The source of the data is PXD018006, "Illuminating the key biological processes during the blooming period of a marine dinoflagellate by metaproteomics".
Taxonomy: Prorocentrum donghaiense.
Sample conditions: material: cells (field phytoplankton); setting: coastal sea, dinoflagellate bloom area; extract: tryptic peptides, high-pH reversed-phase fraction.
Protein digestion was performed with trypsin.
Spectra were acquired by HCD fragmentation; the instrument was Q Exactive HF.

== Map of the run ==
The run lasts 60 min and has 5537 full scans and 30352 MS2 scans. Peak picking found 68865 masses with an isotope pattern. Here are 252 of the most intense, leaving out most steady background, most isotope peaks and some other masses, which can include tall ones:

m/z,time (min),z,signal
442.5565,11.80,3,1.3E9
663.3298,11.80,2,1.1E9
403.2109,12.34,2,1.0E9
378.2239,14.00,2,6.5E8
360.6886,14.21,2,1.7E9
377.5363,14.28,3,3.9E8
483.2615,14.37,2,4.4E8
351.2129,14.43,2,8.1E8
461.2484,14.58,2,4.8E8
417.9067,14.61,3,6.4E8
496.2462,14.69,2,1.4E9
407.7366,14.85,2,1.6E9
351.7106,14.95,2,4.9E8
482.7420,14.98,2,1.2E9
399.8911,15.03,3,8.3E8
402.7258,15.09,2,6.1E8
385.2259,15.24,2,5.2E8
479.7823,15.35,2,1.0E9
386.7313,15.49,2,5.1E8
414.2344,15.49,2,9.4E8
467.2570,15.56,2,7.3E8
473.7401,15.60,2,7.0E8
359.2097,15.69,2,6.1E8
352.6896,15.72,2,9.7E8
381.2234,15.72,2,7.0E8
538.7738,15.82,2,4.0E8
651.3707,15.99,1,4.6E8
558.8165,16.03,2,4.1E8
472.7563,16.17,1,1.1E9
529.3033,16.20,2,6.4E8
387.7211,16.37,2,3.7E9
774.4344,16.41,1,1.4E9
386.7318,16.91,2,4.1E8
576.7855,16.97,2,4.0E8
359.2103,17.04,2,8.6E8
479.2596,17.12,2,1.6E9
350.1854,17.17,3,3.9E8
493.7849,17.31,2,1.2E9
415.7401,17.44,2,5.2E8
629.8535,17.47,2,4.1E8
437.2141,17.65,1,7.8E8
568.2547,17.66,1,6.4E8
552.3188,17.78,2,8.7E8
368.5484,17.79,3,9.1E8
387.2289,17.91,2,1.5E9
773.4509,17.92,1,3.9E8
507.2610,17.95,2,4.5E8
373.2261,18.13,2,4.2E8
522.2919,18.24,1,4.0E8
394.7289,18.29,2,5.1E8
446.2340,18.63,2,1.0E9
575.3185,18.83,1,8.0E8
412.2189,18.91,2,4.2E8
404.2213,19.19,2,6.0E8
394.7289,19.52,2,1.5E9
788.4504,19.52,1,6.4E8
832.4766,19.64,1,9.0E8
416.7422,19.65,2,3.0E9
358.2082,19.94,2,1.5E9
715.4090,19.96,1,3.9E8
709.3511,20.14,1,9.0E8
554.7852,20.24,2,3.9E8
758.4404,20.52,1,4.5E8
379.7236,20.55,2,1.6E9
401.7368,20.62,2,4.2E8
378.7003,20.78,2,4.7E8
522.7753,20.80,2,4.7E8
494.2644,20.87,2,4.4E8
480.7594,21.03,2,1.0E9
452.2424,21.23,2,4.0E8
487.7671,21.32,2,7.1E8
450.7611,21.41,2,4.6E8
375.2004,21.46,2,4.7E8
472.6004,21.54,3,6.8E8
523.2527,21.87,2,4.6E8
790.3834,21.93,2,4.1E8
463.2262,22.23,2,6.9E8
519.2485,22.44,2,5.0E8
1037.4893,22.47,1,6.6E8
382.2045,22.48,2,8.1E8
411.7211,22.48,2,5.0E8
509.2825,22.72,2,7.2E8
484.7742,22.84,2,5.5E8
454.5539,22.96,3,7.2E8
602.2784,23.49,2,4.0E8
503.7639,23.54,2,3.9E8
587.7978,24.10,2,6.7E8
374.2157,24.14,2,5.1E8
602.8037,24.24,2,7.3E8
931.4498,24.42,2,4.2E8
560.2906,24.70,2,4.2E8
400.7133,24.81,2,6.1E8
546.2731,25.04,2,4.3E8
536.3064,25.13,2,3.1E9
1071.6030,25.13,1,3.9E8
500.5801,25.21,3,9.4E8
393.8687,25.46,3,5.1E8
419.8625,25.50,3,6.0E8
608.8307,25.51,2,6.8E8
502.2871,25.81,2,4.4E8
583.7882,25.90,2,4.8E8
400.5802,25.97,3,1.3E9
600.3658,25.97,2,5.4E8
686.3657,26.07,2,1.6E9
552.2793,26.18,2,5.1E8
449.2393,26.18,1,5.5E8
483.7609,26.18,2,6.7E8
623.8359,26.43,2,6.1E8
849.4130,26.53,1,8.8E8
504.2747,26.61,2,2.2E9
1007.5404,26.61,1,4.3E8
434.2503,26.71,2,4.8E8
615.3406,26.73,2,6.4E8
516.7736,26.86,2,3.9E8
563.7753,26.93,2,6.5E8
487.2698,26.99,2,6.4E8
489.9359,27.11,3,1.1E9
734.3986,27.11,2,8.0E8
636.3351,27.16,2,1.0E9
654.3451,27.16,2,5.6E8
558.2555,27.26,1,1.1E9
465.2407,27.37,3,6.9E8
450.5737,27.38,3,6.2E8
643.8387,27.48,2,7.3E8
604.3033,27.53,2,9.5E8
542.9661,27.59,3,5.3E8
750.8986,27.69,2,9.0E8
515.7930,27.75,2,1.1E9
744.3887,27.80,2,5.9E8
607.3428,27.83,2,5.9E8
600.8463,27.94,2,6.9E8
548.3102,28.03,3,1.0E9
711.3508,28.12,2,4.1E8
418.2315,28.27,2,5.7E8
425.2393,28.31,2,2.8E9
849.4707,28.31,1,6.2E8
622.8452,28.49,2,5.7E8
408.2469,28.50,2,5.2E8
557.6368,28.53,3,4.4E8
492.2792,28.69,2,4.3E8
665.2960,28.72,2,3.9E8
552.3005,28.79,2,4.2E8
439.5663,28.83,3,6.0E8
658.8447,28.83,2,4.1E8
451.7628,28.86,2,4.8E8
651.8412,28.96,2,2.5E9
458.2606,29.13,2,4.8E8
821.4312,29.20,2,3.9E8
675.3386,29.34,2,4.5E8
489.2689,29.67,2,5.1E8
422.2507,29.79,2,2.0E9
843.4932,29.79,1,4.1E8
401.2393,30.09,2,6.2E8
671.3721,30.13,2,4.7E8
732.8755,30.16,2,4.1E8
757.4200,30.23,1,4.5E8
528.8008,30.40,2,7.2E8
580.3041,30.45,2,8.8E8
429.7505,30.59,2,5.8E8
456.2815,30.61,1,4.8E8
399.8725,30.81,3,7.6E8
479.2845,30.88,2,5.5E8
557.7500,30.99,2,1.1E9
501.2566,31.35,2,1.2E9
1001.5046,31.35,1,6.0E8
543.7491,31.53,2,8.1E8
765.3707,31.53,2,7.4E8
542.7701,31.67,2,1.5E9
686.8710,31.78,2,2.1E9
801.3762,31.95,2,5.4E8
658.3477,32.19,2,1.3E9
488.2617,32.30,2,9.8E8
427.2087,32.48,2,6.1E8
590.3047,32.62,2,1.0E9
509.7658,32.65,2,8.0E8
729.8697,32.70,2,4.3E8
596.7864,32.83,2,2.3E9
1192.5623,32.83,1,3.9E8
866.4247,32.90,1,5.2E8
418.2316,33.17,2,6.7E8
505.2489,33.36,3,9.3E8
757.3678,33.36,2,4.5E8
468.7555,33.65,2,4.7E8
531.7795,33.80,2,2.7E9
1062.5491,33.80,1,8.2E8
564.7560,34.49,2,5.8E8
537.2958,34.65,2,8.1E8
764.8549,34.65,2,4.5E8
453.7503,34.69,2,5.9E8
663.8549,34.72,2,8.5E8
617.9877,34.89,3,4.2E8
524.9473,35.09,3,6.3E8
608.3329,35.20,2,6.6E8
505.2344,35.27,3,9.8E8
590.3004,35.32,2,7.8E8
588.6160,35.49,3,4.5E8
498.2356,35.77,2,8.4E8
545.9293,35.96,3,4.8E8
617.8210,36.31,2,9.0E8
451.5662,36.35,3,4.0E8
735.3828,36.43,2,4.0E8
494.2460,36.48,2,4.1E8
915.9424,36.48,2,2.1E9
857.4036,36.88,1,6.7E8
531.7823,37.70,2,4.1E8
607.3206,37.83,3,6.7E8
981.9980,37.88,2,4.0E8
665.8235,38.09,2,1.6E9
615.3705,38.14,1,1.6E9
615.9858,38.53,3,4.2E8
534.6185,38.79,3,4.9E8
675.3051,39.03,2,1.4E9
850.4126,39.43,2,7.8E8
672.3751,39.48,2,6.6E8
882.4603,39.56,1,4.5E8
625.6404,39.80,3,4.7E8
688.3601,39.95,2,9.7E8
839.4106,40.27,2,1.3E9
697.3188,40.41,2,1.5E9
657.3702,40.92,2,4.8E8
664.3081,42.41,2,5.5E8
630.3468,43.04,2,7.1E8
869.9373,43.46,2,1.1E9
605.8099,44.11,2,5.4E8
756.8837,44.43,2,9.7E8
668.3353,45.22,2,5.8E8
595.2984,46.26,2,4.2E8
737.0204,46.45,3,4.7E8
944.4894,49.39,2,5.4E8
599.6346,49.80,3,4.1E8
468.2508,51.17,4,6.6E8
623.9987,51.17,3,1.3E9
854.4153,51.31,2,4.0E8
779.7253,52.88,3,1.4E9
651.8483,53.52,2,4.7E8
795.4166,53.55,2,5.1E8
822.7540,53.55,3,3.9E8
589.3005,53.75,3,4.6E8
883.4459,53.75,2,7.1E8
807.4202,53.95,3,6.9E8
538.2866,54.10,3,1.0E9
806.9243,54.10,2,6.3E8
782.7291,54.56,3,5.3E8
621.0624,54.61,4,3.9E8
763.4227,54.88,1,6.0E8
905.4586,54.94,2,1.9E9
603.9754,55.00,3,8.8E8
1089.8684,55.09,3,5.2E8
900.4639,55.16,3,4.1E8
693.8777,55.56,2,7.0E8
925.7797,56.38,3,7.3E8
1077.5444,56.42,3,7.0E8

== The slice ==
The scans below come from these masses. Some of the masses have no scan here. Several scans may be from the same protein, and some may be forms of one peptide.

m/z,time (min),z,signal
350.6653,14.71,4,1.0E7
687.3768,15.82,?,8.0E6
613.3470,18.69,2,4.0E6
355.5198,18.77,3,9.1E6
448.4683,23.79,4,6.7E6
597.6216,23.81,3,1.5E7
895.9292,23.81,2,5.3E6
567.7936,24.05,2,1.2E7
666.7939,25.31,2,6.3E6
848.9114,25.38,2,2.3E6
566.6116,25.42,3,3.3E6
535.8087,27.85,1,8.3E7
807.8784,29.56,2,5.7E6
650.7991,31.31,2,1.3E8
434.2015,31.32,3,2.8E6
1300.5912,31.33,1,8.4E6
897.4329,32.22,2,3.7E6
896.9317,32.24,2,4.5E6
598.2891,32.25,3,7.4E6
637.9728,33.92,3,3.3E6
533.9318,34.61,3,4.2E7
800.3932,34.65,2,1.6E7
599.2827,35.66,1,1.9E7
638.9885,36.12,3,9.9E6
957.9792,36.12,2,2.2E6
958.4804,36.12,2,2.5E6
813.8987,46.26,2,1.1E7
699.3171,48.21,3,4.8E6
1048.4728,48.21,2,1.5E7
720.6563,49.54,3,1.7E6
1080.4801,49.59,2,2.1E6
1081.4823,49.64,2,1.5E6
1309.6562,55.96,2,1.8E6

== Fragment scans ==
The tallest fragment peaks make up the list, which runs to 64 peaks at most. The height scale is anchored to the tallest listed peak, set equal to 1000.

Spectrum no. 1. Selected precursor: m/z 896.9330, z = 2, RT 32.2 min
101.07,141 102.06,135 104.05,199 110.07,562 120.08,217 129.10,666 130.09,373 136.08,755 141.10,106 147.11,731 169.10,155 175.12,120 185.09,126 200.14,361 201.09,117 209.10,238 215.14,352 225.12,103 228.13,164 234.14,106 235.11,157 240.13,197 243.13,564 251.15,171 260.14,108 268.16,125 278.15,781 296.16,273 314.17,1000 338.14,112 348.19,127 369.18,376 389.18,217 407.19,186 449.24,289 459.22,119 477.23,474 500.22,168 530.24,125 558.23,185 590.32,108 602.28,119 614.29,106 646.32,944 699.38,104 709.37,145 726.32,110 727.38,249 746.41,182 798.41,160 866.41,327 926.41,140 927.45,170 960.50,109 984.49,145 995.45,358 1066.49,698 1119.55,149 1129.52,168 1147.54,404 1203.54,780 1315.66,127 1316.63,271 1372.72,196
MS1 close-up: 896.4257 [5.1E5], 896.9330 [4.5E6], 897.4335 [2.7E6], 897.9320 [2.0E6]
Peaks accounted for:
147.11 → y1 +K
278.15 → y2 +M
407.19 → y3 +E
646.32 → y6 +PAA
866.41 → y8 +GY
995.45 → y9 +E
1066.49 → y10 +A
1203.54 → y11 +H
602.28 → y11^2
1316.63 → y12 +I
243.13 → b2 +EL
314.17 → b3 +A
477.23 → b4 +Y
590.32 → b5 +I
727.38 → b6 +H
798.41 → b7 +A
927.45 → b8 +E
984.49 → b9 +G
1147.54 → b10 +Y
129.10 → y1-H2O
130.09 → y1-NH3
260.14 → y2-H2O
389.18 → y3-H2O
225.12 → b2-H2O
296.16 → b3-H2O
459.22 → b4-H2O
709.37 → b6-H2O
1129.52 → b10-H2O
102.06 → a1
215.14 → a2
449.24 → a4
141.10 → int PA-CO
169.10 → int PA
201.09 → int AE
209.10 → int HA
235.11 → int AY
240.13 → int PAA
251.15 → int IH
338.14 → int HAE
348.19 → int LAY
369.18 → int PAAE
500.22 → int PAAEM
104.05 → immonium M
110.07 → immonium H
136.08 → immonium Y
Putative peptide: ELAYIHAEGYPAAEMK
Est. probability: 99%
From: SIS domain-containing protein (PCOR1329_LOCUS11589, A0ABN9QJB6, Prorocentrum cordatum)

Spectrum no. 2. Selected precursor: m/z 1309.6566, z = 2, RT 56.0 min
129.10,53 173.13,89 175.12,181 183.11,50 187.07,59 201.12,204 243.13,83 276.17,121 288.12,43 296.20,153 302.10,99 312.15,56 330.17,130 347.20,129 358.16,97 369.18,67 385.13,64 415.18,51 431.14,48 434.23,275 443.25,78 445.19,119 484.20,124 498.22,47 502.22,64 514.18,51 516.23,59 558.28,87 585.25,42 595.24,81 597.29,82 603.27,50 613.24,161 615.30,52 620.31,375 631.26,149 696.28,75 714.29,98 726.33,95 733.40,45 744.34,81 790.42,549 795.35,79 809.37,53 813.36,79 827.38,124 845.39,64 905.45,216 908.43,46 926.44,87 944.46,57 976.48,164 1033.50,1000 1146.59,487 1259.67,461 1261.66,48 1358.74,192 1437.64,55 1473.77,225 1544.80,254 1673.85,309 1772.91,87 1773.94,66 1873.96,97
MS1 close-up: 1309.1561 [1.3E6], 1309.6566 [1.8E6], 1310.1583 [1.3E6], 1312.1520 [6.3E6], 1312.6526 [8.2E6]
Peaks accounted for:
175.12 → y1 +R
276.17 → y2 +T
347.20 → y3 +A
434.23 → y4 +S
620.31 → y5 +W
733.40 → y6 +I
790.42 → y7 +G
905.45 → y8 +D
976.48 → y9 +A
1033.50 → y10 +G
1146.59 → y11 +L
1259.67 → y12 +L
1358.74 → y13 +V
1473.77 → y14 +D
1544.80 → y15 +A
1673.85 → y16 +E
1772.91 → y17 +V
1873.96 → y18 +T
201.12 → b2 +IS
443.25 → b4 +LE
558.28 → b5 +D
615.30 → b6 +G
744.34 → b7 +E
845.39 → b8 +T
944.46 → b9 +V
183.11 → b2-H2O
296.20 → b3-H2O
597.29 → b6-H2O
726.33 → b7-H2O
827.38 → b8-H2O
926.44 → b9-H2O
173.13 → a2
187.07 → int GE
243.13 → int LE
288.12 → int GET
302.10 → int EDG
312.15 → int SLE-H2O
330.17 → int SLE
358.16 → int LED
415.18 → int LEDG
431.14 → int EDGE
445.19 → int SLED
Putative peptide: ISLEDGETVEADVLLGADGIWSATR isolated at M+1
Est. probability: 99%
From: FAD-binding domain-containing protein (PCOR1329_LOCUS85763, A0ABN9YGY2, Prorocentrum cordatum)

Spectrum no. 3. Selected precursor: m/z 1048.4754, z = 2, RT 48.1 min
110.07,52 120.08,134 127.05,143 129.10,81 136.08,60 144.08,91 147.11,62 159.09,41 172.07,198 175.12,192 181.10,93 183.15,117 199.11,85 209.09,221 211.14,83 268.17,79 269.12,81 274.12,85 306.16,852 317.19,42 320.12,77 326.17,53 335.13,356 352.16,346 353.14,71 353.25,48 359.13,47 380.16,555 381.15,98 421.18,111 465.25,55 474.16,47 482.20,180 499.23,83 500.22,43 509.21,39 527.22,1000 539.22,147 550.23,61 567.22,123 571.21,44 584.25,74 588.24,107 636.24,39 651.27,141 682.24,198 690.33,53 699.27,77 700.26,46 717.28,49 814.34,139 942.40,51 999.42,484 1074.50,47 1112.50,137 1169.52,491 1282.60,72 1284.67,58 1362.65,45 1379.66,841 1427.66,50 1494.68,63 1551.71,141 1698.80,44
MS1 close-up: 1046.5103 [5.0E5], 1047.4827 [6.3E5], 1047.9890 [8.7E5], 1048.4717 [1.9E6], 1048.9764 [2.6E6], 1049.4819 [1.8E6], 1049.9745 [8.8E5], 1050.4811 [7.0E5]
Peaks accounted for:
175.12 → y1 +R
306.16 → y2 +M
421.18 → y3 +D
550.23 → y4 +E
651.27 → y5 +T
942.40 → y7 +QY
999.42 → y8 +G
1112.50 → y9 +L
1169.52 → y10 +G
1379.66 → y12 +PL
690.33 → y12^2
1494.68 → y13 +D
1551.71 → y14 +G
717.28 → b7
814.34 → b8 +P
1282.60 → b13
209.09 → b2-H2O
380.16 → b4-H2O
527.22 → b5-H2O
584.25 → b6-H2O
699.27 → b7-H2O
700.26 → b7-NH3
1427.66 → b14-H2O
199.11 → a2
144.08 → int GN-CO
172.07 → int GN
183.15 → int PL-CO
211.14 → int PL
268.17 → int PLG
269.12 → int PGN
320.12 → int FGD
326.17 → int DPL
588.24 → int PGNFGD
120.08 → immonium F
136.08 → immonium Y
Putative peptide: EPGNFGDPLGLGQYTEDMR
Est. probability: 99%
From: Chlorophyll a-b binding protein, chloroplastic (PCOR1329_LOCUS79606, A0ABN9XTA4, Prorocentrum cordatum)

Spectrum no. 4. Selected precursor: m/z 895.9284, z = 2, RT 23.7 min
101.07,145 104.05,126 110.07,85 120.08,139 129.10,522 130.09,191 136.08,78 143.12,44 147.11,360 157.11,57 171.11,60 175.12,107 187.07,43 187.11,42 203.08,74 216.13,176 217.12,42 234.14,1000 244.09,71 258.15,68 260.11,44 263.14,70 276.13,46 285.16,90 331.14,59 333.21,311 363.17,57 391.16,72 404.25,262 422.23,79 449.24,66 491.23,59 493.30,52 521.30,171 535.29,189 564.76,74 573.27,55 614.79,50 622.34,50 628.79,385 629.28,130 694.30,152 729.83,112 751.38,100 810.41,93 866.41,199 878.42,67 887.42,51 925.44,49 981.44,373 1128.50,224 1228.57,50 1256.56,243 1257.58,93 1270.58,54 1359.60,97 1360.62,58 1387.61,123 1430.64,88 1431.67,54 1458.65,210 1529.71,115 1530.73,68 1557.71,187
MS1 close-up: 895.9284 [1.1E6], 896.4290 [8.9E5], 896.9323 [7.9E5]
Peaks accounted for:
147.11 → y1 +K
234.14 → y2 +S
333.21 → y3 +V
404.25 → y4 +A
535.29 → y5 +M
810.41 → y7 +FQ
925.44 → y8 +D
1270.58 → y11 +TED
285.16 → b2 +RQ
422.23 → b3 +H
521.30 → b4 +V
622.34 → b5 +T
751.38 → b6 +E
866.41 → b7 +D
981.44 → b8 +D
491.23 → b8^2
1128.50 → b9 +F
564.76 → b9^2
1256.56 → b10 +Q
628.79 → b10^2
1387.61 → b11 +M
694.30 → b11^2
1458.65 → b12 +A
729.83 → b12^2
1557.71 → b13 +V
129.10 → y1-H2O
130.09 → y1-NH3
216.13 → y2-H2O
217.12 → y2-NH3
493.30 → a4
1228.57 → a10
1430.64 → a12
1529.71 → a13
887.42 → precursor-NH3^2
143.12 → int AV-CO
171.11 → int AV
187.11 → int VS
203.08 → int MA
258.15 → int AVS
260.11 → int QM
276.13 → int FQ
331.14 → int QMA
391.16 → int DFQ
101.07 → immonium Q
104.05 → immonium M
110.07 → immonium H
120.08 → immonium F
Putative peptide: RQHVTEDDFQMAVSK
Est. probability: 99%
From: AAA+ ATPase domain-containing protein (PCOR1329_LOCUS61818, A0ABN9VZQ6, Prorocentrum cordatum)

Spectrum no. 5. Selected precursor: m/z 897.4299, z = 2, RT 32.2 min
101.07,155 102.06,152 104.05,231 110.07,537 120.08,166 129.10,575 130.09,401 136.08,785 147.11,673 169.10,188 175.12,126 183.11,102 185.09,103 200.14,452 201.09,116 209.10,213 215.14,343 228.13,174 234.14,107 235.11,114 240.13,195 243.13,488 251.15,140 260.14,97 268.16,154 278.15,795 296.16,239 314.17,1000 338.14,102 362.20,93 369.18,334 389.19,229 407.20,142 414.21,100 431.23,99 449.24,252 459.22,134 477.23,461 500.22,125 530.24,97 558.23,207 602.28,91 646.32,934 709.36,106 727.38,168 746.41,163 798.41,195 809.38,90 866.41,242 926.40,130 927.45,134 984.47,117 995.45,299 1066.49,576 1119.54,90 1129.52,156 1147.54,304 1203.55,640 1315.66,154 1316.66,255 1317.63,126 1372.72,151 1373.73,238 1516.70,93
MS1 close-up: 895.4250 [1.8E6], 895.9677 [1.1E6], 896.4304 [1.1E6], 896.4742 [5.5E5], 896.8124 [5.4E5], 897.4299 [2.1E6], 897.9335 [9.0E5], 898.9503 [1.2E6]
Peaks accounted for:
147.11 → y1 +K
278.15 → y2 +M
407.20 → y3 +E
646.32 → y6 +PAA
809.38 → y7 +Y
866.41 → y8 +G
995.45 → y9 +E
1066.49 → y10 +A
1203.55 → y11 +H
602.28 → y11^2
243.13 → b2 +EL
314.17 → b3 +A
477.23 → b4 +Y
727.38 → b6 +IH
798.41 → b7 +A
927.45 → b8 +E
984.47 → b9 +G
1147.54 → b10 +Y
129.10 → y1-H2O
130.09 → y1-NH3
260.14 → y2-H2O
389.19 → y3-H2O
296.16 → b3-H2O
459.22 → b4-H2O
709.36 → b6-H2O
1129.52 → b10-H2O
102.06 → a1
215.14 → a2
449.24 → a4
1119.54 → a10
169.10 → int PA
201.09 → int AE
209.10 → int HA
235.11 → int AY
240.13 → int PAA
251.15 → int IH
338.14 → int HAE
369.18 → int PAAE
104.05 → immonium M
110.07 → immonium H
136.08 → immonium Y
Putative peptide: ELAYIHAEGYPAAEMK isolated at M+1
Est. probability: 99%
From: SIS domain-containing protein (PCOR1329_LOCUS11589, A0ABN9QJB6, Prorocentrum cordatum)

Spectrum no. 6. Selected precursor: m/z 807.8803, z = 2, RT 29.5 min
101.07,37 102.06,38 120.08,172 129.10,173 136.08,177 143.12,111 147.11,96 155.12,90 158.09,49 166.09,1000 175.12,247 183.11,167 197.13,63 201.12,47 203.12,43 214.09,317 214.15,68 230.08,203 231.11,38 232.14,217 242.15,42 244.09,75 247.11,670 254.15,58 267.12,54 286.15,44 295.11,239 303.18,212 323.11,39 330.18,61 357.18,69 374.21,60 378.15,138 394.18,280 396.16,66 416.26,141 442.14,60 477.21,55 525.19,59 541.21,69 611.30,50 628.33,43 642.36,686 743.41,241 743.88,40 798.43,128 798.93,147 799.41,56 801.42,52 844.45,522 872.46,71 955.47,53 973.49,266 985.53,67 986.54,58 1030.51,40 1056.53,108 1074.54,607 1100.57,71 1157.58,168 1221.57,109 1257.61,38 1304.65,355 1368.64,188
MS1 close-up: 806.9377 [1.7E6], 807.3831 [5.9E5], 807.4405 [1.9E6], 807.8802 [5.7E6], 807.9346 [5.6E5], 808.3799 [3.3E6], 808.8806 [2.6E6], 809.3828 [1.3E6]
Peaks accounted for:
175.12 → y1 +R
232.14 → y2 +G
303.18 → y3 +A
416.26 → y4 +L
642.36 → y6 +PE
743.41 → y7 +T
844.45 → y8 +T
973.49 → y9 +E
1074.54 → y10 +T
1221.57 → y11 +M(ox)
1368.64 → y12 +F
247.11 → b2 +VM(ox)
394.18 → b3 +F
541.21 → b4 +M(ox)
158.09 → y1-NH3
1056.53 → y10-H2O
1157.58 → y11-CH4SO
1304.65 → y12-CH4SO
183.11 → b2-CH4SO
330.18 → b3-CH4SO
477.21 → b4-CH4SO
242.15 → int LAG
267.12 → int M(ox)F-CO
295.11 → int M(ox)F
378.15 → int FM(ox)T-H2O
396.16 → int FM(ox)T
102.06 → immonium E
120.08 → immonium F
Putative peptide: VM(ox)FM(ox)TETTPELAGR
Est. probability: 99%
From: 40S ribosomal protein S28 (PCOR1329_LOCUS62284, A0ABN9VZU3, Prorocentrum cordatum)

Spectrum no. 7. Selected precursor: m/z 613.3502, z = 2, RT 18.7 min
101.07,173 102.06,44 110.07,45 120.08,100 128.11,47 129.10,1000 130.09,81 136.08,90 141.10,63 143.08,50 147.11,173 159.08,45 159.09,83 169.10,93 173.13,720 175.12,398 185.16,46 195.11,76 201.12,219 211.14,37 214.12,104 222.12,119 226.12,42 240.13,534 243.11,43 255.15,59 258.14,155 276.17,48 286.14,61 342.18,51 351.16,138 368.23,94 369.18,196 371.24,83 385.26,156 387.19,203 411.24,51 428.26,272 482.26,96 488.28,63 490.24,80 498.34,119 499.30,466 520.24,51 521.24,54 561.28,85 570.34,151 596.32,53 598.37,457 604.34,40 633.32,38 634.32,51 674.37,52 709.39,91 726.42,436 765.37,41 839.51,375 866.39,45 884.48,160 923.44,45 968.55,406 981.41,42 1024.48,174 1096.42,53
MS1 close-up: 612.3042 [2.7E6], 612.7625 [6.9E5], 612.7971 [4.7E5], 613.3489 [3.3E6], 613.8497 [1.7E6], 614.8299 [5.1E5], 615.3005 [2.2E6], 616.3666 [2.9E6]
Peaks accounted for:
175.12 → y1 +R
371.24 → y3 +PV
428.26 → y4 +G
499.30 → y5 +A
598.37 → y6 +V
726.42 → y7 +Q
839.51 → y8 +L
968.55 → y9 +E
258.14 → b2 +EK
387.19 → b3 +E
411.24 → y4-NH3
240.13 → b2-H2O
369.18 → b3-H2O
482.26 → b4-H2O
102.06 → a1
604.34 → precursor-H2O^2
226.12 → int AGP
101.07 → immonium Q
Putative peptide: EKELQVAGPVR
Est. probability: 75%
Runners-up: something unlisted, 25%

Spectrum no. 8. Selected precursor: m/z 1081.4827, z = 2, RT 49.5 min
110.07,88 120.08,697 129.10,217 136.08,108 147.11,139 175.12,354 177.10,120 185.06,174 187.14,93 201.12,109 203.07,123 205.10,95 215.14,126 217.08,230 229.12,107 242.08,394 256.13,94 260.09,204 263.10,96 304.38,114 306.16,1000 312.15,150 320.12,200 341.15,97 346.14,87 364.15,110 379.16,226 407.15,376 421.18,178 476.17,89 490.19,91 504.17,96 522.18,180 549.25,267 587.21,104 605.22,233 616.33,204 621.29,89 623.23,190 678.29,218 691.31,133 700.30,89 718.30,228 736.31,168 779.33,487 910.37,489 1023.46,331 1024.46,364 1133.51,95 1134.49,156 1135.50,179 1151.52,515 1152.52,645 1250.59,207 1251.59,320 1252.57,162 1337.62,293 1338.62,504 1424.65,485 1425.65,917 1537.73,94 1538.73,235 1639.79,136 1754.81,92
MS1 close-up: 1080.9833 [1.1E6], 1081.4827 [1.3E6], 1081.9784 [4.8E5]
Peaks accounted for:
175.12 → y1 +R
306.16 → y2 +M
421.18 → y3 +D
549.25 → y4 +Q
678.29 → y5 +E
779.33 → y6 +T
1023.46 → y8 +LM
1151.52 → y9 +Q
1337.62 → y11 +SV
1424.65 → y12 +S
1537.73 → y13 +L
203.07 → b2 +DS
260.09 → b3 +G
407.15 → b4 +F
522.18 → b5 +D
623.23 → b6 +T
736.31 → b7 +L
910.37 → b9 +SS
1250.59 → b12 +VQL
1133.51 → y9-H2O
1134.49 → y9-NH3
185.06 → b2-H2O
242.08 → b3-H2O
504.17 → b5-H2O
605.22 → b6-H2O
718.30 → b7-H2O
379.16 → a4
177.10 → int GF-CO
187.14 → int TL-CO
201.12 → int LS
205.10 → int GF
215.14 → int TL
217.08 → int DT
263.10 → int FD
320.12 → int GFD
346.14 → int FDT-H2O
364.15 → int FDT
490.19 → int MTEQ
120.08 → immonium F
1024.46 → y8 isotope
1135.50 → y9-NH3 isotope
1152.52 → y9 isotope
1251.59 → b12 isotope
1338.62 → y11 isotope
1425.65 → y12 isotope
1538.73 → y13 isotope
Putative peptide: DSGFDTLSSVQLMTEQDMR isolated at M+2
Est. probability: 99%
From: Thioredoxin domain-containing protein (PCOR1329_LOCUS60672, A0ABN9VS78, Prorocentrum cordatum)

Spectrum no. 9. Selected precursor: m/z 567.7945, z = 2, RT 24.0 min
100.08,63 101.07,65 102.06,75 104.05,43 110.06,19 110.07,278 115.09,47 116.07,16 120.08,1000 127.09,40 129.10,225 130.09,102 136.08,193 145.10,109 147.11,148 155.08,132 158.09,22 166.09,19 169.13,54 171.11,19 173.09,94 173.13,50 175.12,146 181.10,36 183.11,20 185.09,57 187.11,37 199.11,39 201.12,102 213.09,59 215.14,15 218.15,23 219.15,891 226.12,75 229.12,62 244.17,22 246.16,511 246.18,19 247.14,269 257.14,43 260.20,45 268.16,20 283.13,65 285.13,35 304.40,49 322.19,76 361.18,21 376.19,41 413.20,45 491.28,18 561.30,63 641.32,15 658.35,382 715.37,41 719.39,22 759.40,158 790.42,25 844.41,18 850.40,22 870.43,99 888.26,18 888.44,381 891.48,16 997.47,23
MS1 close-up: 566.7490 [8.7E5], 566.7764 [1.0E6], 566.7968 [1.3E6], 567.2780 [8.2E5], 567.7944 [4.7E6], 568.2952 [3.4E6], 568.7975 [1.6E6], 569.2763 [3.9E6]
Peaks accounted for:
175.12 → y1 +R
246.16 → y2 +A
361.18 → y3 +D
561.30 → y5 +TV
658.35 → y6 +P
759.40 → y7 +T
888.44 → y8 +E
247.14 → b2 +FV
376.19 → b3 +E
158.09 → y1-NH3
641.32 → y6-NH3
870.43 → y8-H2O
219.15 → a2
171.11 → int TP-CO
173.13 → int TV-CO
181.10 → int TP-H2O
183.11 → int TV-H2O
199.11 → int TP
201.12 → int TV
229.12 → int VE
413.20 → int PTVD
102.06 → immonium E
120.08 → immonium F
Putative peptide: FVETPTVDAR
Est. probability: 95%
From: HEAT repeat-containing protein 1 (PCOR1329_LOCUS39104, A0ABN9THF1, Prorocentrum cordatum)

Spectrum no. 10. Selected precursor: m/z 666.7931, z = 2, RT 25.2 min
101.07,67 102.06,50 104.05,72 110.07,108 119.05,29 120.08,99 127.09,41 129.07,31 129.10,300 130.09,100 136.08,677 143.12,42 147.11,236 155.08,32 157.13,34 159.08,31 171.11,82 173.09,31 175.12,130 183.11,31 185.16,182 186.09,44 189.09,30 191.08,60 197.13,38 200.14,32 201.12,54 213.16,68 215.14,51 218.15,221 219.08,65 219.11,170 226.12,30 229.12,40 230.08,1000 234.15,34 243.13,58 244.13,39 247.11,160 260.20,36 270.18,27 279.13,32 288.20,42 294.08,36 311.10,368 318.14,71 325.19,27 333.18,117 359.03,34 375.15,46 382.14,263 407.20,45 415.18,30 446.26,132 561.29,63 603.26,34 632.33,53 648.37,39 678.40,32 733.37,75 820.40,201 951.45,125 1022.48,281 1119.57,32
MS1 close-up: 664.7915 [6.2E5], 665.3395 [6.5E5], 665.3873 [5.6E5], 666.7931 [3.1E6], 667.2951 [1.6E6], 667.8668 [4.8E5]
Peaks accounted for:
147.11 → y1 +K
218.15 → y2 +A
333.18 → y3 +D
446.26 → y4 +L
561.29 → y5 +D
632.33 → y6 +A
733.37 → y7 +T
820.40 → y8 +S
951.45 → y9 +M
1022.48 → y10 +A
311.10 → b2 +YM(ox)
382.14 → b3 +A
129.10 → y1-H2O
130.09 → y1-NH3
200.14 → y2-H2O
201.12 → y2-NH3
247.11 → b2-CH4SO
318.14 → b3-CH4SO
155.08 → int TA-H2O
173.09 → int TA
189.09 → int ST
191.08 → int M(ox)A-CO
219.08 → int M(ox)A
229.12 → int DL
375.15 → int STAD
415.18 → int ADLD
104.05 → immonium M
136.08 → immonium Y
Putative peptide: YM(ox)AMSTADLDAK
Est. probability: 99%
From: Thioredoxin domain-containing protein (PCOR1329_LOCUS66999, A0ABN9WG22, Prorocentrum cordatum)

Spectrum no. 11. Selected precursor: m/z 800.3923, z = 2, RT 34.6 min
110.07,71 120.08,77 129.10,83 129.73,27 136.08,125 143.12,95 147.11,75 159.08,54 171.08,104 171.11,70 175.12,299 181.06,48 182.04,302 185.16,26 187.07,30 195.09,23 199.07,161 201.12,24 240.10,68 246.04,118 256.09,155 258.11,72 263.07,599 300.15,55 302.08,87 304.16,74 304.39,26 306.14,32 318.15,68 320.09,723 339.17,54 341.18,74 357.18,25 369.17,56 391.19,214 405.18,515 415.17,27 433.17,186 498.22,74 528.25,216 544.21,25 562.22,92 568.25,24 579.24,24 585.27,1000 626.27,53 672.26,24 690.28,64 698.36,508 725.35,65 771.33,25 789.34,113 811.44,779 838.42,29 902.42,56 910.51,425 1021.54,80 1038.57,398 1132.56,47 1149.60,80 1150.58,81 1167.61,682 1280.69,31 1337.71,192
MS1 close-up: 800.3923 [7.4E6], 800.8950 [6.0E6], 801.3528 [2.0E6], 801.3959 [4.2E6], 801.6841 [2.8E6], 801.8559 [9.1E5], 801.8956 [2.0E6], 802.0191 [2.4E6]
Peaks accounted for:
175.12 → y1 +R
304.16 → y2 +E
391.19 → y3 +S
528.25 → y4 +H
585.27 → y5 +G
698.36 → y6 +I
811.44 → y7 +L
910.51 → y8 +V
1038.57 → y9 +Q
1167.61 → y10 +E
1280.69 → y11 +I
1337.71 → y12 +G
263.07 → b2 +DM(ox)
320.09 → b3 +G
433.17 → b4 +I
562.22 → b5 +E
690.28 → b6 +Q
789.34 → b7 +V
902.42 → b8 +L
1021.54 → y9-NH3
1149.60 → y10-H2O
1150.58 → y10-NH3
199.07 → b2-CH4SO
256.09 → b3-CH4SO
302.08 → b3-H2O
369.17 → b4-CH4SO
415.17 → b4-H2O
498.22 → b5-CH4SO
544.21 → b5-H2O
626.27 → b6-CH4SO
672.26 → b6-H2O
725.35 → b7-CH4SO
771.33 → b7-H2O
405.18 → a4
143.12 → int GI-CO
171.11 → int GI
195.09 → int GH
240.10 → int EQ-H2O
258.11 → int EQ
300.15 → int GIE
318.15 → int M(ox)GI
339.17 → int EQV-H2O
357.18 → int EQV
110.07 → immonium H
Putative peptide: DM(ox)GIEQVLIGHSER
Est. probability: 99%
From: Triosephosphate isomerase (PCOR1329_LOCUS83535, A0ABN9Y8M7, Prorocentrum cordatum)

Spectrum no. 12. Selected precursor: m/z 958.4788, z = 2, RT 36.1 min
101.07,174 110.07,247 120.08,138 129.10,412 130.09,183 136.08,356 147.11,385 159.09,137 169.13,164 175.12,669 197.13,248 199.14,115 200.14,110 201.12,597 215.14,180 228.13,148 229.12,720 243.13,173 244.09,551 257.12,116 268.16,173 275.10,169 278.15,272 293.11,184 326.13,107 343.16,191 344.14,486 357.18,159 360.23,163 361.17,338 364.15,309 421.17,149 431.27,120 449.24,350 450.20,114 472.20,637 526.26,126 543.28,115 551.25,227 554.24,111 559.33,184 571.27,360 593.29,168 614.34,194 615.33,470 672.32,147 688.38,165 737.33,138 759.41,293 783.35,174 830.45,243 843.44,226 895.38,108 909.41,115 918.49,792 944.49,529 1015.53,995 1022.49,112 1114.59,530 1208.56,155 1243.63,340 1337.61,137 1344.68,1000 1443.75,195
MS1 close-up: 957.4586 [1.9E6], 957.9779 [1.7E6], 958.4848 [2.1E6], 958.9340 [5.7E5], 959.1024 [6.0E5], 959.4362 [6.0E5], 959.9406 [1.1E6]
Peaks accounted for:
175.12 → y1 +R
360.23 → y3 +GK
431.27 → y4 +A
559.33 → y5 +Q
759.41 → y7 +AE
830.45 → y8 +A
944.49 → y9 +N
1015.53 → y10 +A
1114.59 → y11 +V
1243.63 → y12 +E
1344.68 → y13 +T
1443.75 → y14 +V
229.12 → b2 +DL
344.14 → b3 +D
472.20 → b4 +Q
571.27 → b5 +V
672.32 → b6 +T
326.13 → b3-H2O
554.24 → b5-NH3
783.35 → b7-H2O
201.12 → a2
543.28 → a5
200.14 → int QV-CO
228.13 → int QV
244.09 → int DQ
257.12 → int ANA
343.16 → int DQV
357.18 → int LDQ
101.07 → immonium Q
Putative peptide: DLDQVTEVANAAEQAGKR isolated at M+1
Est. probability: 99%
From: Thioredoxin domain-containing protein (PCOR1329_LOCUS60672, A0ABN9VS78, Prorocentrum cordatum)

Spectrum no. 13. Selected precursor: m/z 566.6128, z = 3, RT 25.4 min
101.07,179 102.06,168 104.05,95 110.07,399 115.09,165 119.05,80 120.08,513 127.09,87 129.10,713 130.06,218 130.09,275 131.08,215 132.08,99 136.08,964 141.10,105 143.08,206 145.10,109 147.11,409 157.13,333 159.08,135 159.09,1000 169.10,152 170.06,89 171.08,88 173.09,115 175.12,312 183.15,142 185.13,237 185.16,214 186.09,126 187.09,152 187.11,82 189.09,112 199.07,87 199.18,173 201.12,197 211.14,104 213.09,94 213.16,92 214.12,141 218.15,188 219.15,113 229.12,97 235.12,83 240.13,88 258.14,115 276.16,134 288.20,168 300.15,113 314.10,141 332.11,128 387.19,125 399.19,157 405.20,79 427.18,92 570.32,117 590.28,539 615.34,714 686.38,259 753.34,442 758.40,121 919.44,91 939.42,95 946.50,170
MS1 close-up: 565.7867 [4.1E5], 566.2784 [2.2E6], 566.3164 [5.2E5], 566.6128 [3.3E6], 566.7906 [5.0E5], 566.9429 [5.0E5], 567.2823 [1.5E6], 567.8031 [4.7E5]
Peaks accounted for:
147.11 → y1 +K
276.16 → y2 +E
405.20 → y3 +E
590.28 → y5 +GQ
753.34 → y6 +Y
939.42 → y7 +W
570.32 → b5
758.40 → b7 +ST
129.10 → y1-H2O
130.09 → y1-NH3
258.14 → y2-H2O
387.19 → y3-H2O
101.07 → immonium Q
102.06 → immonium E
136.08 → immonium Y
159.09 → immonium W
Putative peptide: KNVEVSTWYGQEEK isolated at M+1
Est. probability: 99%
From: a variant or close relative of Dynein intermediate chain 3, ciliary (PCOR1329_LOCUS56323, A0ABN9VDY6, Prorocentrum cordatum)

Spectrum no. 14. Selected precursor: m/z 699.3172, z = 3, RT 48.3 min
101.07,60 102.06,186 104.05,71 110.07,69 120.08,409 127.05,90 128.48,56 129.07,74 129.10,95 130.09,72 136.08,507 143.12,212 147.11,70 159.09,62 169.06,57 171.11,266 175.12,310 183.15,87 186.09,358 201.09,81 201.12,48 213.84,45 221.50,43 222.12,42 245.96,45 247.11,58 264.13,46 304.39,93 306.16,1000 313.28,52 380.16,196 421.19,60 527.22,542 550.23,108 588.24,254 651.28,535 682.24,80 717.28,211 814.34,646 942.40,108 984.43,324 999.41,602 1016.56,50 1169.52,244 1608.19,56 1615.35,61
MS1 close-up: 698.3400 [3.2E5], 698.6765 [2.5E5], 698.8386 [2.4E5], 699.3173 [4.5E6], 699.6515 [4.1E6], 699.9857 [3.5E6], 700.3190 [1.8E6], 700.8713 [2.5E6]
Same neutral mass as scan 3, at another charge and at about the same time. Shared peaks include scan 3's y1, y2, y3, y4, y5, y7, y8 and y10.
Peaks accounted for:
175.12 → y1 +R
306.16 → y2 +M
421.19 → y3 +D
550.23 → y4 +E
651.28 → y5 +T
942.40 → y7 +QY
999.41 → y8 +G
1169.52 → y10 +GL
717.28 → b7
814.34 → b8 +P
984.43 → b10 +LG
380.16 → b4-H2O
527.22 → b5-H2O
102.06 → a1
143.12 → int LG-CO
171.11 → int LG
186.09 → int GQ
588.24 → int PGNFGD
101.07 → immonium Q
104.05 → immonium M
120.08 → immonium F
136.08 → immonium Y
Putative peptide: EPGNFGDPLGLGQYTEDMR
Est. probability: 99%
From: Chlorophyll a-b binding protein, chloroplastic (PCOR1329_LOCUS79606, A0ABN9XTA4, Prorocentrum cordatum)

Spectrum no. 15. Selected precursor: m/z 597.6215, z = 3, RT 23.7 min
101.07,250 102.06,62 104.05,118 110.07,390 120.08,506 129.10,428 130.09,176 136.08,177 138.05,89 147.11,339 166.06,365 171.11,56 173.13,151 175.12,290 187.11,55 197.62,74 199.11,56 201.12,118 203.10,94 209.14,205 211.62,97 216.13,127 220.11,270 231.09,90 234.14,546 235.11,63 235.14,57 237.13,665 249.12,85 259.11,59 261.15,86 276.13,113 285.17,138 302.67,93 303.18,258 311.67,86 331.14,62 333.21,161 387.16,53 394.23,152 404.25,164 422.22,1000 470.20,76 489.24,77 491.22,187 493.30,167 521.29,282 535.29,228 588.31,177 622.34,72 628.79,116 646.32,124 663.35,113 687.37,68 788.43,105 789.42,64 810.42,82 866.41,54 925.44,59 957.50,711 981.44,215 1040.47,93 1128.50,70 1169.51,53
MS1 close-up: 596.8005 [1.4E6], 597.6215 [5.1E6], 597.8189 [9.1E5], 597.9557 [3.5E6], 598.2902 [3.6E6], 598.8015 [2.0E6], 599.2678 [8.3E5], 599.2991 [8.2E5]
Same neutral mass as scan 4, in a different charge state and at about the same time. Recurring here: scan 4's b10^2, y1, y2, y3, y4, y5, y7 and y8.
Peaks accounted for:
147.11 → y1 +K
234.14 → y2 +S
333.21 → y3 +V
404.25 → y4 +A
535.29 → y5 +M
663.35 → y6 +Q
810.42 → y7 +F
925.44 → y8 +D
1040.47 → y9 +D
1169.51 → y10 +E
285.17 → b2 +RQ
422.22 → b3 +H
211.62 → b3^2
521.29 → b4 +V
261.15 → b4^2
622.34 → b5 +T
311.67 → b5^2
866.41 → b7 +ED
981.44 → b8 +D
491.22 → b8^2
1128.50 → b9 +F
628.79 → b10^2 +Q
129.10 → y1-H2O
130.09 → y1-NH3
216.13 → y2-H2O
646.32 → y6-NH3
203.10 → b3-NH3^2
302.67 → b5-H2O^2
394.23 → a3
493.30 → a4
171.11 → int AV
173.13 → int VT-CO
187.11 → int VS
201.12 → int VT
209.14 → int HV-CO
237.13 → int HV
276.13 → int FQ
331.14 → int QMA
101.07 → immonium Q
102.06 → immonium E
104.05 → immonium M
110.07 → immonium H
120.08 → immonium F
Putative peptide: RQHVTEDDFQMAVSK
Est. probability: 99%
From: AAA+ ATPase domain-containing protein (PCOR1329_LOCUS61818, A0ABN9VZQ6, Prorocentrum cordatum)

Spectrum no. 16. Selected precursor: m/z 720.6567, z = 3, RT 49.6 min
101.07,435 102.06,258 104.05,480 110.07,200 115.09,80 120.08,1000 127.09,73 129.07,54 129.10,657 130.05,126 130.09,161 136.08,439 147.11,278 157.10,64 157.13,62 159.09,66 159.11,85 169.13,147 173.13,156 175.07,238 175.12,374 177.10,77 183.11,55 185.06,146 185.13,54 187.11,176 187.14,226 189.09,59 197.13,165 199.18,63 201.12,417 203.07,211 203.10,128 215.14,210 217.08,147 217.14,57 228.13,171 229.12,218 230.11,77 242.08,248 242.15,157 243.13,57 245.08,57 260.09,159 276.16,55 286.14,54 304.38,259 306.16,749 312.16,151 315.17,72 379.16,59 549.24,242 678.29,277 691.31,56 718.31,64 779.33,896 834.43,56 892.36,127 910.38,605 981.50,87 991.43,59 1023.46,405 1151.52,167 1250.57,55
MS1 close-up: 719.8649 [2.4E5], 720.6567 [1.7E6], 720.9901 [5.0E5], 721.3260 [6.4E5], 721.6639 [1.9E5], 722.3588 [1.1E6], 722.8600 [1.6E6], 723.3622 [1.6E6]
Peaks accounted for:
175.12 → y1 +R
306.16 → y2 +M
549.24 → y4 +QD
678.29 → y5 +E
779.33 → y6 +T
1023.46 → y8 +LM
1151.52 → y9 +Q
203.07 → b2 +DS
260.09 → b3 +G
910.38 → b9
185.06 → b2-H2O
242.08 → b3-H2O
718.31 → b7-H2O
892.36 → b9-H2O
991.43 → b10-H2O
175.07 → a2
159.11 → int SV-CO
173.13 → int LS-CO
183.11 → int LS-H2O
187.11 → int SV
187.14 → int TL-CO
189.09 → int DT-CO
197.13 → int TL-H2O
201.12 → int LS
215.14 → int TL
217.08 → int DT
228.13 → int VQ
242.15 → int QL
315.17 → int SVQ
101.07 → immonium Q
102.06 → immonium E
104.05 → immonium M
120.08 → immonium F
Putative peptide: DSGFDTLSSVQLMTEQDMR
Est. probability: 99%
From: Thioredoxin domain-containing protein (PCOR1329_LOCUS60672, A0ABN9VS78, Prorocentrum cordatum)

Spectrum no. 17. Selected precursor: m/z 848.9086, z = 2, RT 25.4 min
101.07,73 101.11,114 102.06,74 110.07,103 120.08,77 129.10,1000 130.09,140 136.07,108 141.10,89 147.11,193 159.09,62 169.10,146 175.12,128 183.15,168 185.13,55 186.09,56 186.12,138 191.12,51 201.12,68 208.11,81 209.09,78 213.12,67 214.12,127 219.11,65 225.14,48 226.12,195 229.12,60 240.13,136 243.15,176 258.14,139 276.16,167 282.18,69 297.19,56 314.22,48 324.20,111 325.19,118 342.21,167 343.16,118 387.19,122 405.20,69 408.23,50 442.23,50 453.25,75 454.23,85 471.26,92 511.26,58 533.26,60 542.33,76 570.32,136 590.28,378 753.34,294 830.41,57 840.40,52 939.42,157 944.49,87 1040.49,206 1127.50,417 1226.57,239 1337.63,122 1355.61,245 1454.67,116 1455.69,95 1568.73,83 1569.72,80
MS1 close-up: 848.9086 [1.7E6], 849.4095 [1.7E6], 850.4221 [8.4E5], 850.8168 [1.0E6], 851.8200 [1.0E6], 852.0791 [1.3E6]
Peaks accounted for:
147.11 → y1 +K
276.16 → y2 +E
405.20 → y3 +E
533.26 → y4 +Q
590.28 → y5 +G
753.34 → y6 +Y
939.42 → y7 +W
1127.50 → y9 +ST
1226.57 → y10 +V
1355.61 → y11 +E
1454.67 → y12 +V
1568.73 → y13 +N
243.15 → b2 +KN
342.21 → b3 +V
471.26 → b4 +E
570.32 → b5 +V
944.49 → b8 +STW
129.10 → y1-H2O
130.09 → y1-NH3
258.14 → y2-H2O
387.19 → y3-H2O
225.14 → b2-H2O
226.12 → b2-NH3
324.20 → b3-H2O
325.19 → b3-NH3
453.25 → b4-H2O
454.23 → b4-NH3
101.11 → a1
314.22 → a3
542.33 → a5
840.40 → precursor-NH3^2
186.09 → int GQ
186.12 → int NV-CO
201.12 → int VE-CO
214.12 → int NV
229.12 → int VE
343.16 → int NVE
442.23 → int NVEV
101.07 → immonium Q
102.06 → immonium E
136.07 → immonium Y
159.09 → immonium W
Putative peptide: KNVEVSTWYGQEEK
Est. probability: 99%
From: a variant or close relative of Dynein intermediate chain 3, ciliary (PCOR1329_LOCUS56323, A0ABN9VDY6, Prorocentrum cordatum)

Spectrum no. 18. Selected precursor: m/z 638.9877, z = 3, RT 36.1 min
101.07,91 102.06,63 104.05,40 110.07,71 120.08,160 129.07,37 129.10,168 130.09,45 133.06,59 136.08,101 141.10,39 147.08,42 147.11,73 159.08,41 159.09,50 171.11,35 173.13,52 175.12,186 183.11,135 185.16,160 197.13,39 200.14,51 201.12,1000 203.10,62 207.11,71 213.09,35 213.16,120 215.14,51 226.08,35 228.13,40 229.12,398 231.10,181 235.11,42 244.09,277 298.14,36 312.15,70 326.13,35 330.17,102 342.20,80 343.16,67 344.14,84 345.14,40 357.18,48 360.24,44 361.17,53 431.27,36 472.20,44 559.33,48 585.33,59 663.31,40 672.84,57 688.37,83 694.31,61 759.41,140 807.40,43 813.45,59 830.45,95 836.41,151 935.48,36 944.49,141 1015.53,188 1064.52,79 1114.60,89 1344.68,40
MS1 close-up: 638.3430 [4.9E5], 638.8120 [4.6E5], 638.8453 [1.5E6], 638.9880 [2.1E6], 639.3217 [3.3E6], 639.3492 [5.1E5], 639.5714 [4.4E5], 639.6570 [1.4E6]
Peaks accounted for:
175.12 → y1 +R
360.24 → y3 +GK
431.27 → y4 +A
559.33 → y5 +Q
688.37 → y6 +E
759.41 → y7 +A
830.45 → y8 +A
944.49 → y9 +N
1015.53 → y10 +A
1114.60 → y11 +V
1344.68 → y13 +TE
672.84 → y13^2
229.12 → b2 +DL
344.14 → b3 +D
472.20 → b4 +Q
326.13 → b3-H2O
201.12 → a2
129.07 → int AG
171.11 → int VA
200.14 → int QV-CO
203.10 → int TE-CO
213.09 → int TE-H2O
228.13 → int QV
231.10 → int TE
244.09 → int DQ
312.15 → int VTE-H2O
330.17 → int VTE
343.16 → int DQV
357.18 → int LDQ
101.07 → immonium Q
102.06 → immonium E
Putative peptide: DLDQVTEVANAAEQAGKR
Est. probability: 99%
From: Thioredoxin domain-containing protein (PCOR1329_LOCUS60672, A0ABN9VS78, Prorocentrum cordatum)

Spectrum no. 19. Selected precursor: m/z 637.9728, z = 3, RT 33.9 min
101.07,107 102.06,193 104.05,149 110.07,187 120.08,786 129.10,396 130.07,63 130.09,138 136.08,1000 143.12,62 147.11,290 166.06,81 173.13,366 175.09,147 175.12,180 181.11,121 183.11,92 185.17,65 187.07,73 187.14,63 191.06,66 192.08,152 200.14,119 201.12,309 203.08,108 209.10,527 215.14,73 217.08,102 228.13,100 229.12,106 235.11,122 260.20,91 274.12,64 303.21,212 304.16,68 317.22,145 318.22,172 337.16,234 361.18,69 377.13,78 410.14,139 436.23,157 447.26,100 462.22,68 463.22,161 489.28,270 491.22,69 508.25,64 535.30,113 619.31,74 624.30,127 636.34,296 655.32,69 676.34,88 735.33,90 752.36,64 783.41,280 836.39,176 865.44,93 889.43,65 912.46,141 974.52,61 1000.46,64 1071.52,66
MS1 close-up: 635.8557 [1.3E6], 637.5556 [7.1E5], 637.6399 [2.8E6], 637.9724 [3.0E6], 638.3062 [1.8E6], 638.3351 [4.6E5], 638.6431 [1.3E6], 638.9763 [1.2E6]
Peaks accounted for:
147.11 → y1 +K
303.21 → y2 +R
489.28 → y4 +AD
636.34 → y5 +F
783.41 → y6 +F
912.46 → y7 +E
209.10 → b2 +AH
337.16 → b3 +Q
436.23 → b4 +V
535.30 → b5 +V
836.39 → b8 +EDG
129.10 → y1-H2O
130.09 → y1-NH3
619.31 → y5-NH3
181.11 → a2
187.07 → int AD
200.14 → int QV-CO
201.12 → int VE-CO
228.13 → int QV
229.12 → int VE
101.07 → immonium Q
102.06 → immonium E
110.07 → immonium H
120.08 → immonium F
136.08 → immonium Y
Putative peptide: AHQVVEDGYEFFADRK isolated at M+1
Est. probability: 99%
From: Serine/threonine-protein phosphatase (PCOR1329_LOCUS48166, A0ABN9UFU9, Prorocentrum cordatum)

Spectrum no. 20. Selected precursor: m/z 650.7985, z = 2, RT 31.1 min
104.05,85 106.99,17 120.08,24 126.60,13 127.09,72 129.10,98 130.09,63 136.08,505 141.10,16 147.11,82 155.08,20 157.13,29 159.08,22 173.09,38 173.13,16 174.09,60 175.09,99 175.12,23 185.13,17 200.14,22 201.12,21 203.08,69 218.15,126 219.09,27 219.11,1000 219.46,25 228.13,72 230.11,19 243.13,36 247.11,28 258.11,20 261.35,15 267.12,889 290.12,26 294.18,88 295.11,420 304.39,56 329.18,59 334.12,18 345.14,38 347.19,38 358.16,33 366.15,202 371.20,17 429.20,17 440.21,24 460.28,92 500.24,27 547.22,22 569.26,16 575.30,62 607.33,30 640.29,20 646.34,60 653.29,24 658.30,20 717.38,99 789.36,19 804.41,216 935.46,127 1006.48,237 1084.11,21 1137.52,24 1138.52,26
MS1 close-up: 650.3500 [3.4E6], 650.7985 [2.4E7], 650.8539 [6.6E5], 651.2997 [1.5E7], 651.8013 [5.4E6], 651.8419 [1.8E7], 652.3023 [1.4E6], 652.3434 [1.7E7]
Peaks accounted for:
147.11 → y1 +K
218.15 → y2 +A
347.19 → y3 +E
460.28 → y4 +L
575.30 → y5 +D
646.34 → y6 +A
717.38 → y7 +A
804.41 → y8 +S
1006.48 → y10 +AM
1137.52 → y11 +M
295.11 → b2 +YM
366.15 → b3 +A
129.10 → y1-H2O
130.09 → y1-NH3
200.14 → y2-H2O
201.12 → y2-NH3
329.18 → y3-H2O
267.12 → a2
159.08 → int SA
175.09 → int MA-CO
203.08 → int MA
230.11 → int SAA
243.13 → int LE
258.11 → int AAD
290.12 → int AMS
334.12 → int MAM
345.14 → int SAAD
358.16 → int DLE
429.20 → int ADLE
104.05 → immonium M
136.08 → immonium Y
1138.52 → y11 isotope
Putative peptide: YMAMSAADLEAK
Est. probability: 99%
From: a variant or close relative of Thioredoxin domain-containing protein (PCOR1329_LOCUS66999, A0ABN9WG22, Prorocentrum cordatum)

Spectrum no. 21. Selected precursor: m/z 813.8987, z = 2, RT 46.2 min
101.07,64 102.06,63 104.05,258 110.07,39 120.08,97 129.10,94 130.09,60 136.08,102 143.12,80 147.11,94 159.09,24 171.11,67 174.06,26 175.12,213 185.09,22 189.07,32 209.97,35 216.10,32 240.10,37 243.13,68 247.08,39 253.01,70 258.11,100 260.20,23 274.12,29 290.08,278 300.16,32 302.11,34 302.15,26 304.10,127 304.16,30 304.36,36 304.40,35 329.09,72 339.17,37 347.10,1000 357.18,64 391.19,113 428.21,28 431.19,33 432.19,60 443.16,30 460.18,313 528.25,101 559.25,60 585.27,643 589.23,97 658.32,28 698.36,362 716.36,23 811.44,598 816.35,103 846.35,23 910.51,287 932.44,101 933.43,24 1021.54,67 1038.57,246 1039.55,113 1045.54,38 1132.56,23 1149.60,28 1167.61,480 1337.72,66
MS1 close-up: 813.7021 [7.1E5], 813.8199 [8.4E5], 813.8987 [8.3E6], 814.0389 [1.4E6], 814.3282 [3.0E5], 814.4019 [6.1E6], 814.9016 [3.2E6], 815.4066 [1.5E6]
Relative to scan 11, the neutral mass is about 27.01 Da heavier. Recurring here: that scan's y4, y5, y6, y7, y8, y9, y10 and y12. Shifted by that mass: scan 11's b2 to 290.08, b3 to 347.10, b4 to 460.18, b5 to 589.23, b7 to 816.35.
Peaks accounted for:
175.12 → y1 +R
304.16 → y2 +E
391.19 → y3 +S
528.25 → y4 +H
585.27 → y5 +G
698.36 → y6 +I
811.44 → y7 +L
910.51 → y8 +V
1038.57 → y9 +Q
1167.61 → y10 +E
1337.72 → y12 +GI
290.08 → b2 +(carb)-DM
347.10 → b3 +G
460.18 → b4 +I
589.23 → b5 +E
816.35 → b7 +QV
1021.54 → y9-NH3
1149.60 → y10-H2O
329.09 → b3-H2O
432.19 → a4
143.12 → int GI-CO
171.11 → int GI
189.07 → int MG
240.10 → int EQ-H2O
243.13 → int IE
258.11 → int EQ
300.16 → int GIE
302.15 → int MGI
339.17 → int EQV-H2O
357.18 → int EQV
431.19 → int MGIE
101.07 → immonium Q
102.06 → immonium E
104.05 → immonium M
110.07 → immonium H
Putative peptide: (carb)-DMGIEQVLIGHSER
Est. probability: 85%
Runners-up: something unlisted, 15%
From: Triosephosphate isomerase (PCOR1329_LOCUS83535, A0ABN9Y8M7, Prorocentrum cordatum)

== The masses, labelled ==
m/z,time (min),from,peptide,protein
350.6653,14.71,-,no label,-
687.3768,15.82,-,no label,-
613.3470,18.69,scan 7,EKELQVAGPVR (uncertain),-
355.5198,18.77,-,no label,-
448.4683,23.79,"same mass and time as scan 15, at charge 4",RQHVTEDDFQMAVSK,AAA+ ATPase domain-containing protein (A0ABN9VZQ6)
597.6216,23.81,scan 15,RQHVTEDDFQMAVSK,AAA+ ATPase domain-containing protein (A0ABN9VZQ6)
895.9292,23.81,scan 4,RQHVTEDDFQMAVSK,AAA+ ATPase domain-containing protein (A0ABN9VZQ6)
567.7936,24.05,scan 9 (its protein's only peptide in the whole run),FVETPTVDAR,HEAT repeat-containing protein 1 (A0ABN9THF1) (rests on one peptide)
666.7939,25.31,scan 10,YM(ox)AMSTADLDAK,Thioredoxin domain-containing protein (A0ABN9WG22)
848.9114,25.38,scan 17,KNVEVSTWYGQEEK,"a variant or close relative of Dynein intermediate chain 3, ciliary (A0ABN9VDY6)"
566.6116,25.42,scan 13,KNVEVSTWYGQEEK isolated at M+1,"a variant or close relative of Dynein intermediate chain 3, ciliary (A0ABN9VDY6)"
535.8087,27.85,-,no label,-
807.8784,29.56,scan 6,VM(ox)FM(ox)TETTPELAGR,40S ribosomal protein S28 (A0ABN9VZU3)
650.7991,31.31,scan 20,YMAMSAADLEAK,a variant or close relative of Thioredoxin domain-containing protein (A0ABN9WG22)
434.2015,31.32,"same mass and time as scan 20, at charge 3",YMAMSAADLEAK,a variant or close relative of Thioredoxin domain-containing protein (A0ABN9WG22)
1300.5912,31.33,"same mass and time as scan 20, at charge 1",YMAMSAADLEAK,a variant or close relative of Thioredoxin domain-containing protein (A0ABN9WG22)
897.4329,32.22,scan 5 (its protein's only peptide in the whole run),ELAYIHAEGYPAAEMK isolated at M+1,SIS domain-containing protein (A0ABN9QJB6) (rests on one peptide)
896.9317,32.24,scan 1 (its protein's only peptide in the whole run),ELAYIHAEGYPAAEMK,SIS domain-containing protein (A0ABN9QJB6) (rests on one peptide)
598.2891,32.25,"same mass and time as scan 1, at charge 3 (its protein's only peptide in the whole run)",ELAYIHAEGYPAAEMK,SIS domain-containing protein (A0ABN9QJB6) (rests on one peptide)
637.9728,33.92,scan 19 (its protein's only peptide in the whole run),AHQVVEDGYEFFADRK isolated at M+1,Serine/threonine-protein phosphatase (A0ABN9UFU9) (rests on one peptide)
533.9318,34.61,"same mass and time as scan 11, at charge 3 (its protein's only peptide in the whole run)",DM(ox)GIEQVLIGHSER,Triosephosphate isomerase (A0ABN9Y8M7) (rests on one peptide)
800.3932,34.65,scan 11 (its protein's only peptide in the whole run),DM(ox)GIEQVLIGHSER,Triosephosphate isomerase (A0ABN9Y8M7) (rests on one peptide)
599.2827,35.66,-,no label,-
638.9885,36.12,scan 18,DLDQVTEVANAAEQAGKR,Thioredoxin domain-containing protein (A0ABN9VS78)
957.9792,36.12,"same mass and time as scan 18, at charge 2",DLDQVTEVANAAEQAGKR,Thioredoxin domain-containing protein (A0ABN9VS78)
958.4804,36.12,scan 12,DLDQVTEVANAAEQAGKR isolated at M+1,Thioredoxin domain-containing protein (A0ABN9VS78)
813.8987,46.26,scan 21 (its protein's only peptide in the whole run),(carb)-DMGIEQVLIGHSER,Triosephosphate isomerase (A0ABN9Y8M7) (rests on one peptide)
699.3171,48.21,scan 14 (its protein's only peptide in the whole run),EPGNFGDPLGLGQYTEDMR,"Chlorophyll a-b binding protein, chloroplastic (A0ABN9XTA4) (rests on one peptide)"
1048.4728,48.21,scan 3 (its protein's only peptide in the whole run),EPGNFGDPLGLGQYTEDMR,"Chlorophyll a-b binding protein, chloroplastic (A0ABN9XTA4) (rests on one peptide)"
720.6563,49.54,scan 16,DSGFDTLSSVQLMTEQDMR,Thioredoxin domain-containing protein (A0ABN9VS78)
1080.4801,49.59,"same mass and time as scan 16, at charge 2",DSGFDTLSSVQLMTEQDMR,Thioredoxin domain-containing protein (A0ABN9VS78)
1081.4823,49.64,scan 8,DSGFDTLSSVQLMTEQDMR isolated at M+2,Thioredoxin domain-containing protein (A0ABN9VS78)
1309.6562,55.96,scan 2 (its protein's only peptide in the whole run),ISLEDGETVEADVLLGADGIWSATR isolated at M+1,FAD-binding domain-containing protein (A0ABN9YGY2) (rests on one peptide)

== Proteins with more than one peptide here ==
- Scans 8, 12, 16 and 18: 2 peptides of Thioredoxin domain-containing protein (PCOR1329_LOCUS60672, A0ABN9VS78, Prorocentrum cordatum). These scans cover residues 117-135 and 336-353 of its 503 residues.
- Scans 10 and 20: 2 peptides of Thioredoxin domain-containing protein (PCOR1329_LOCUS66999, A0ABN9WG22, Prorocentrum cordatum) or of its close relatives.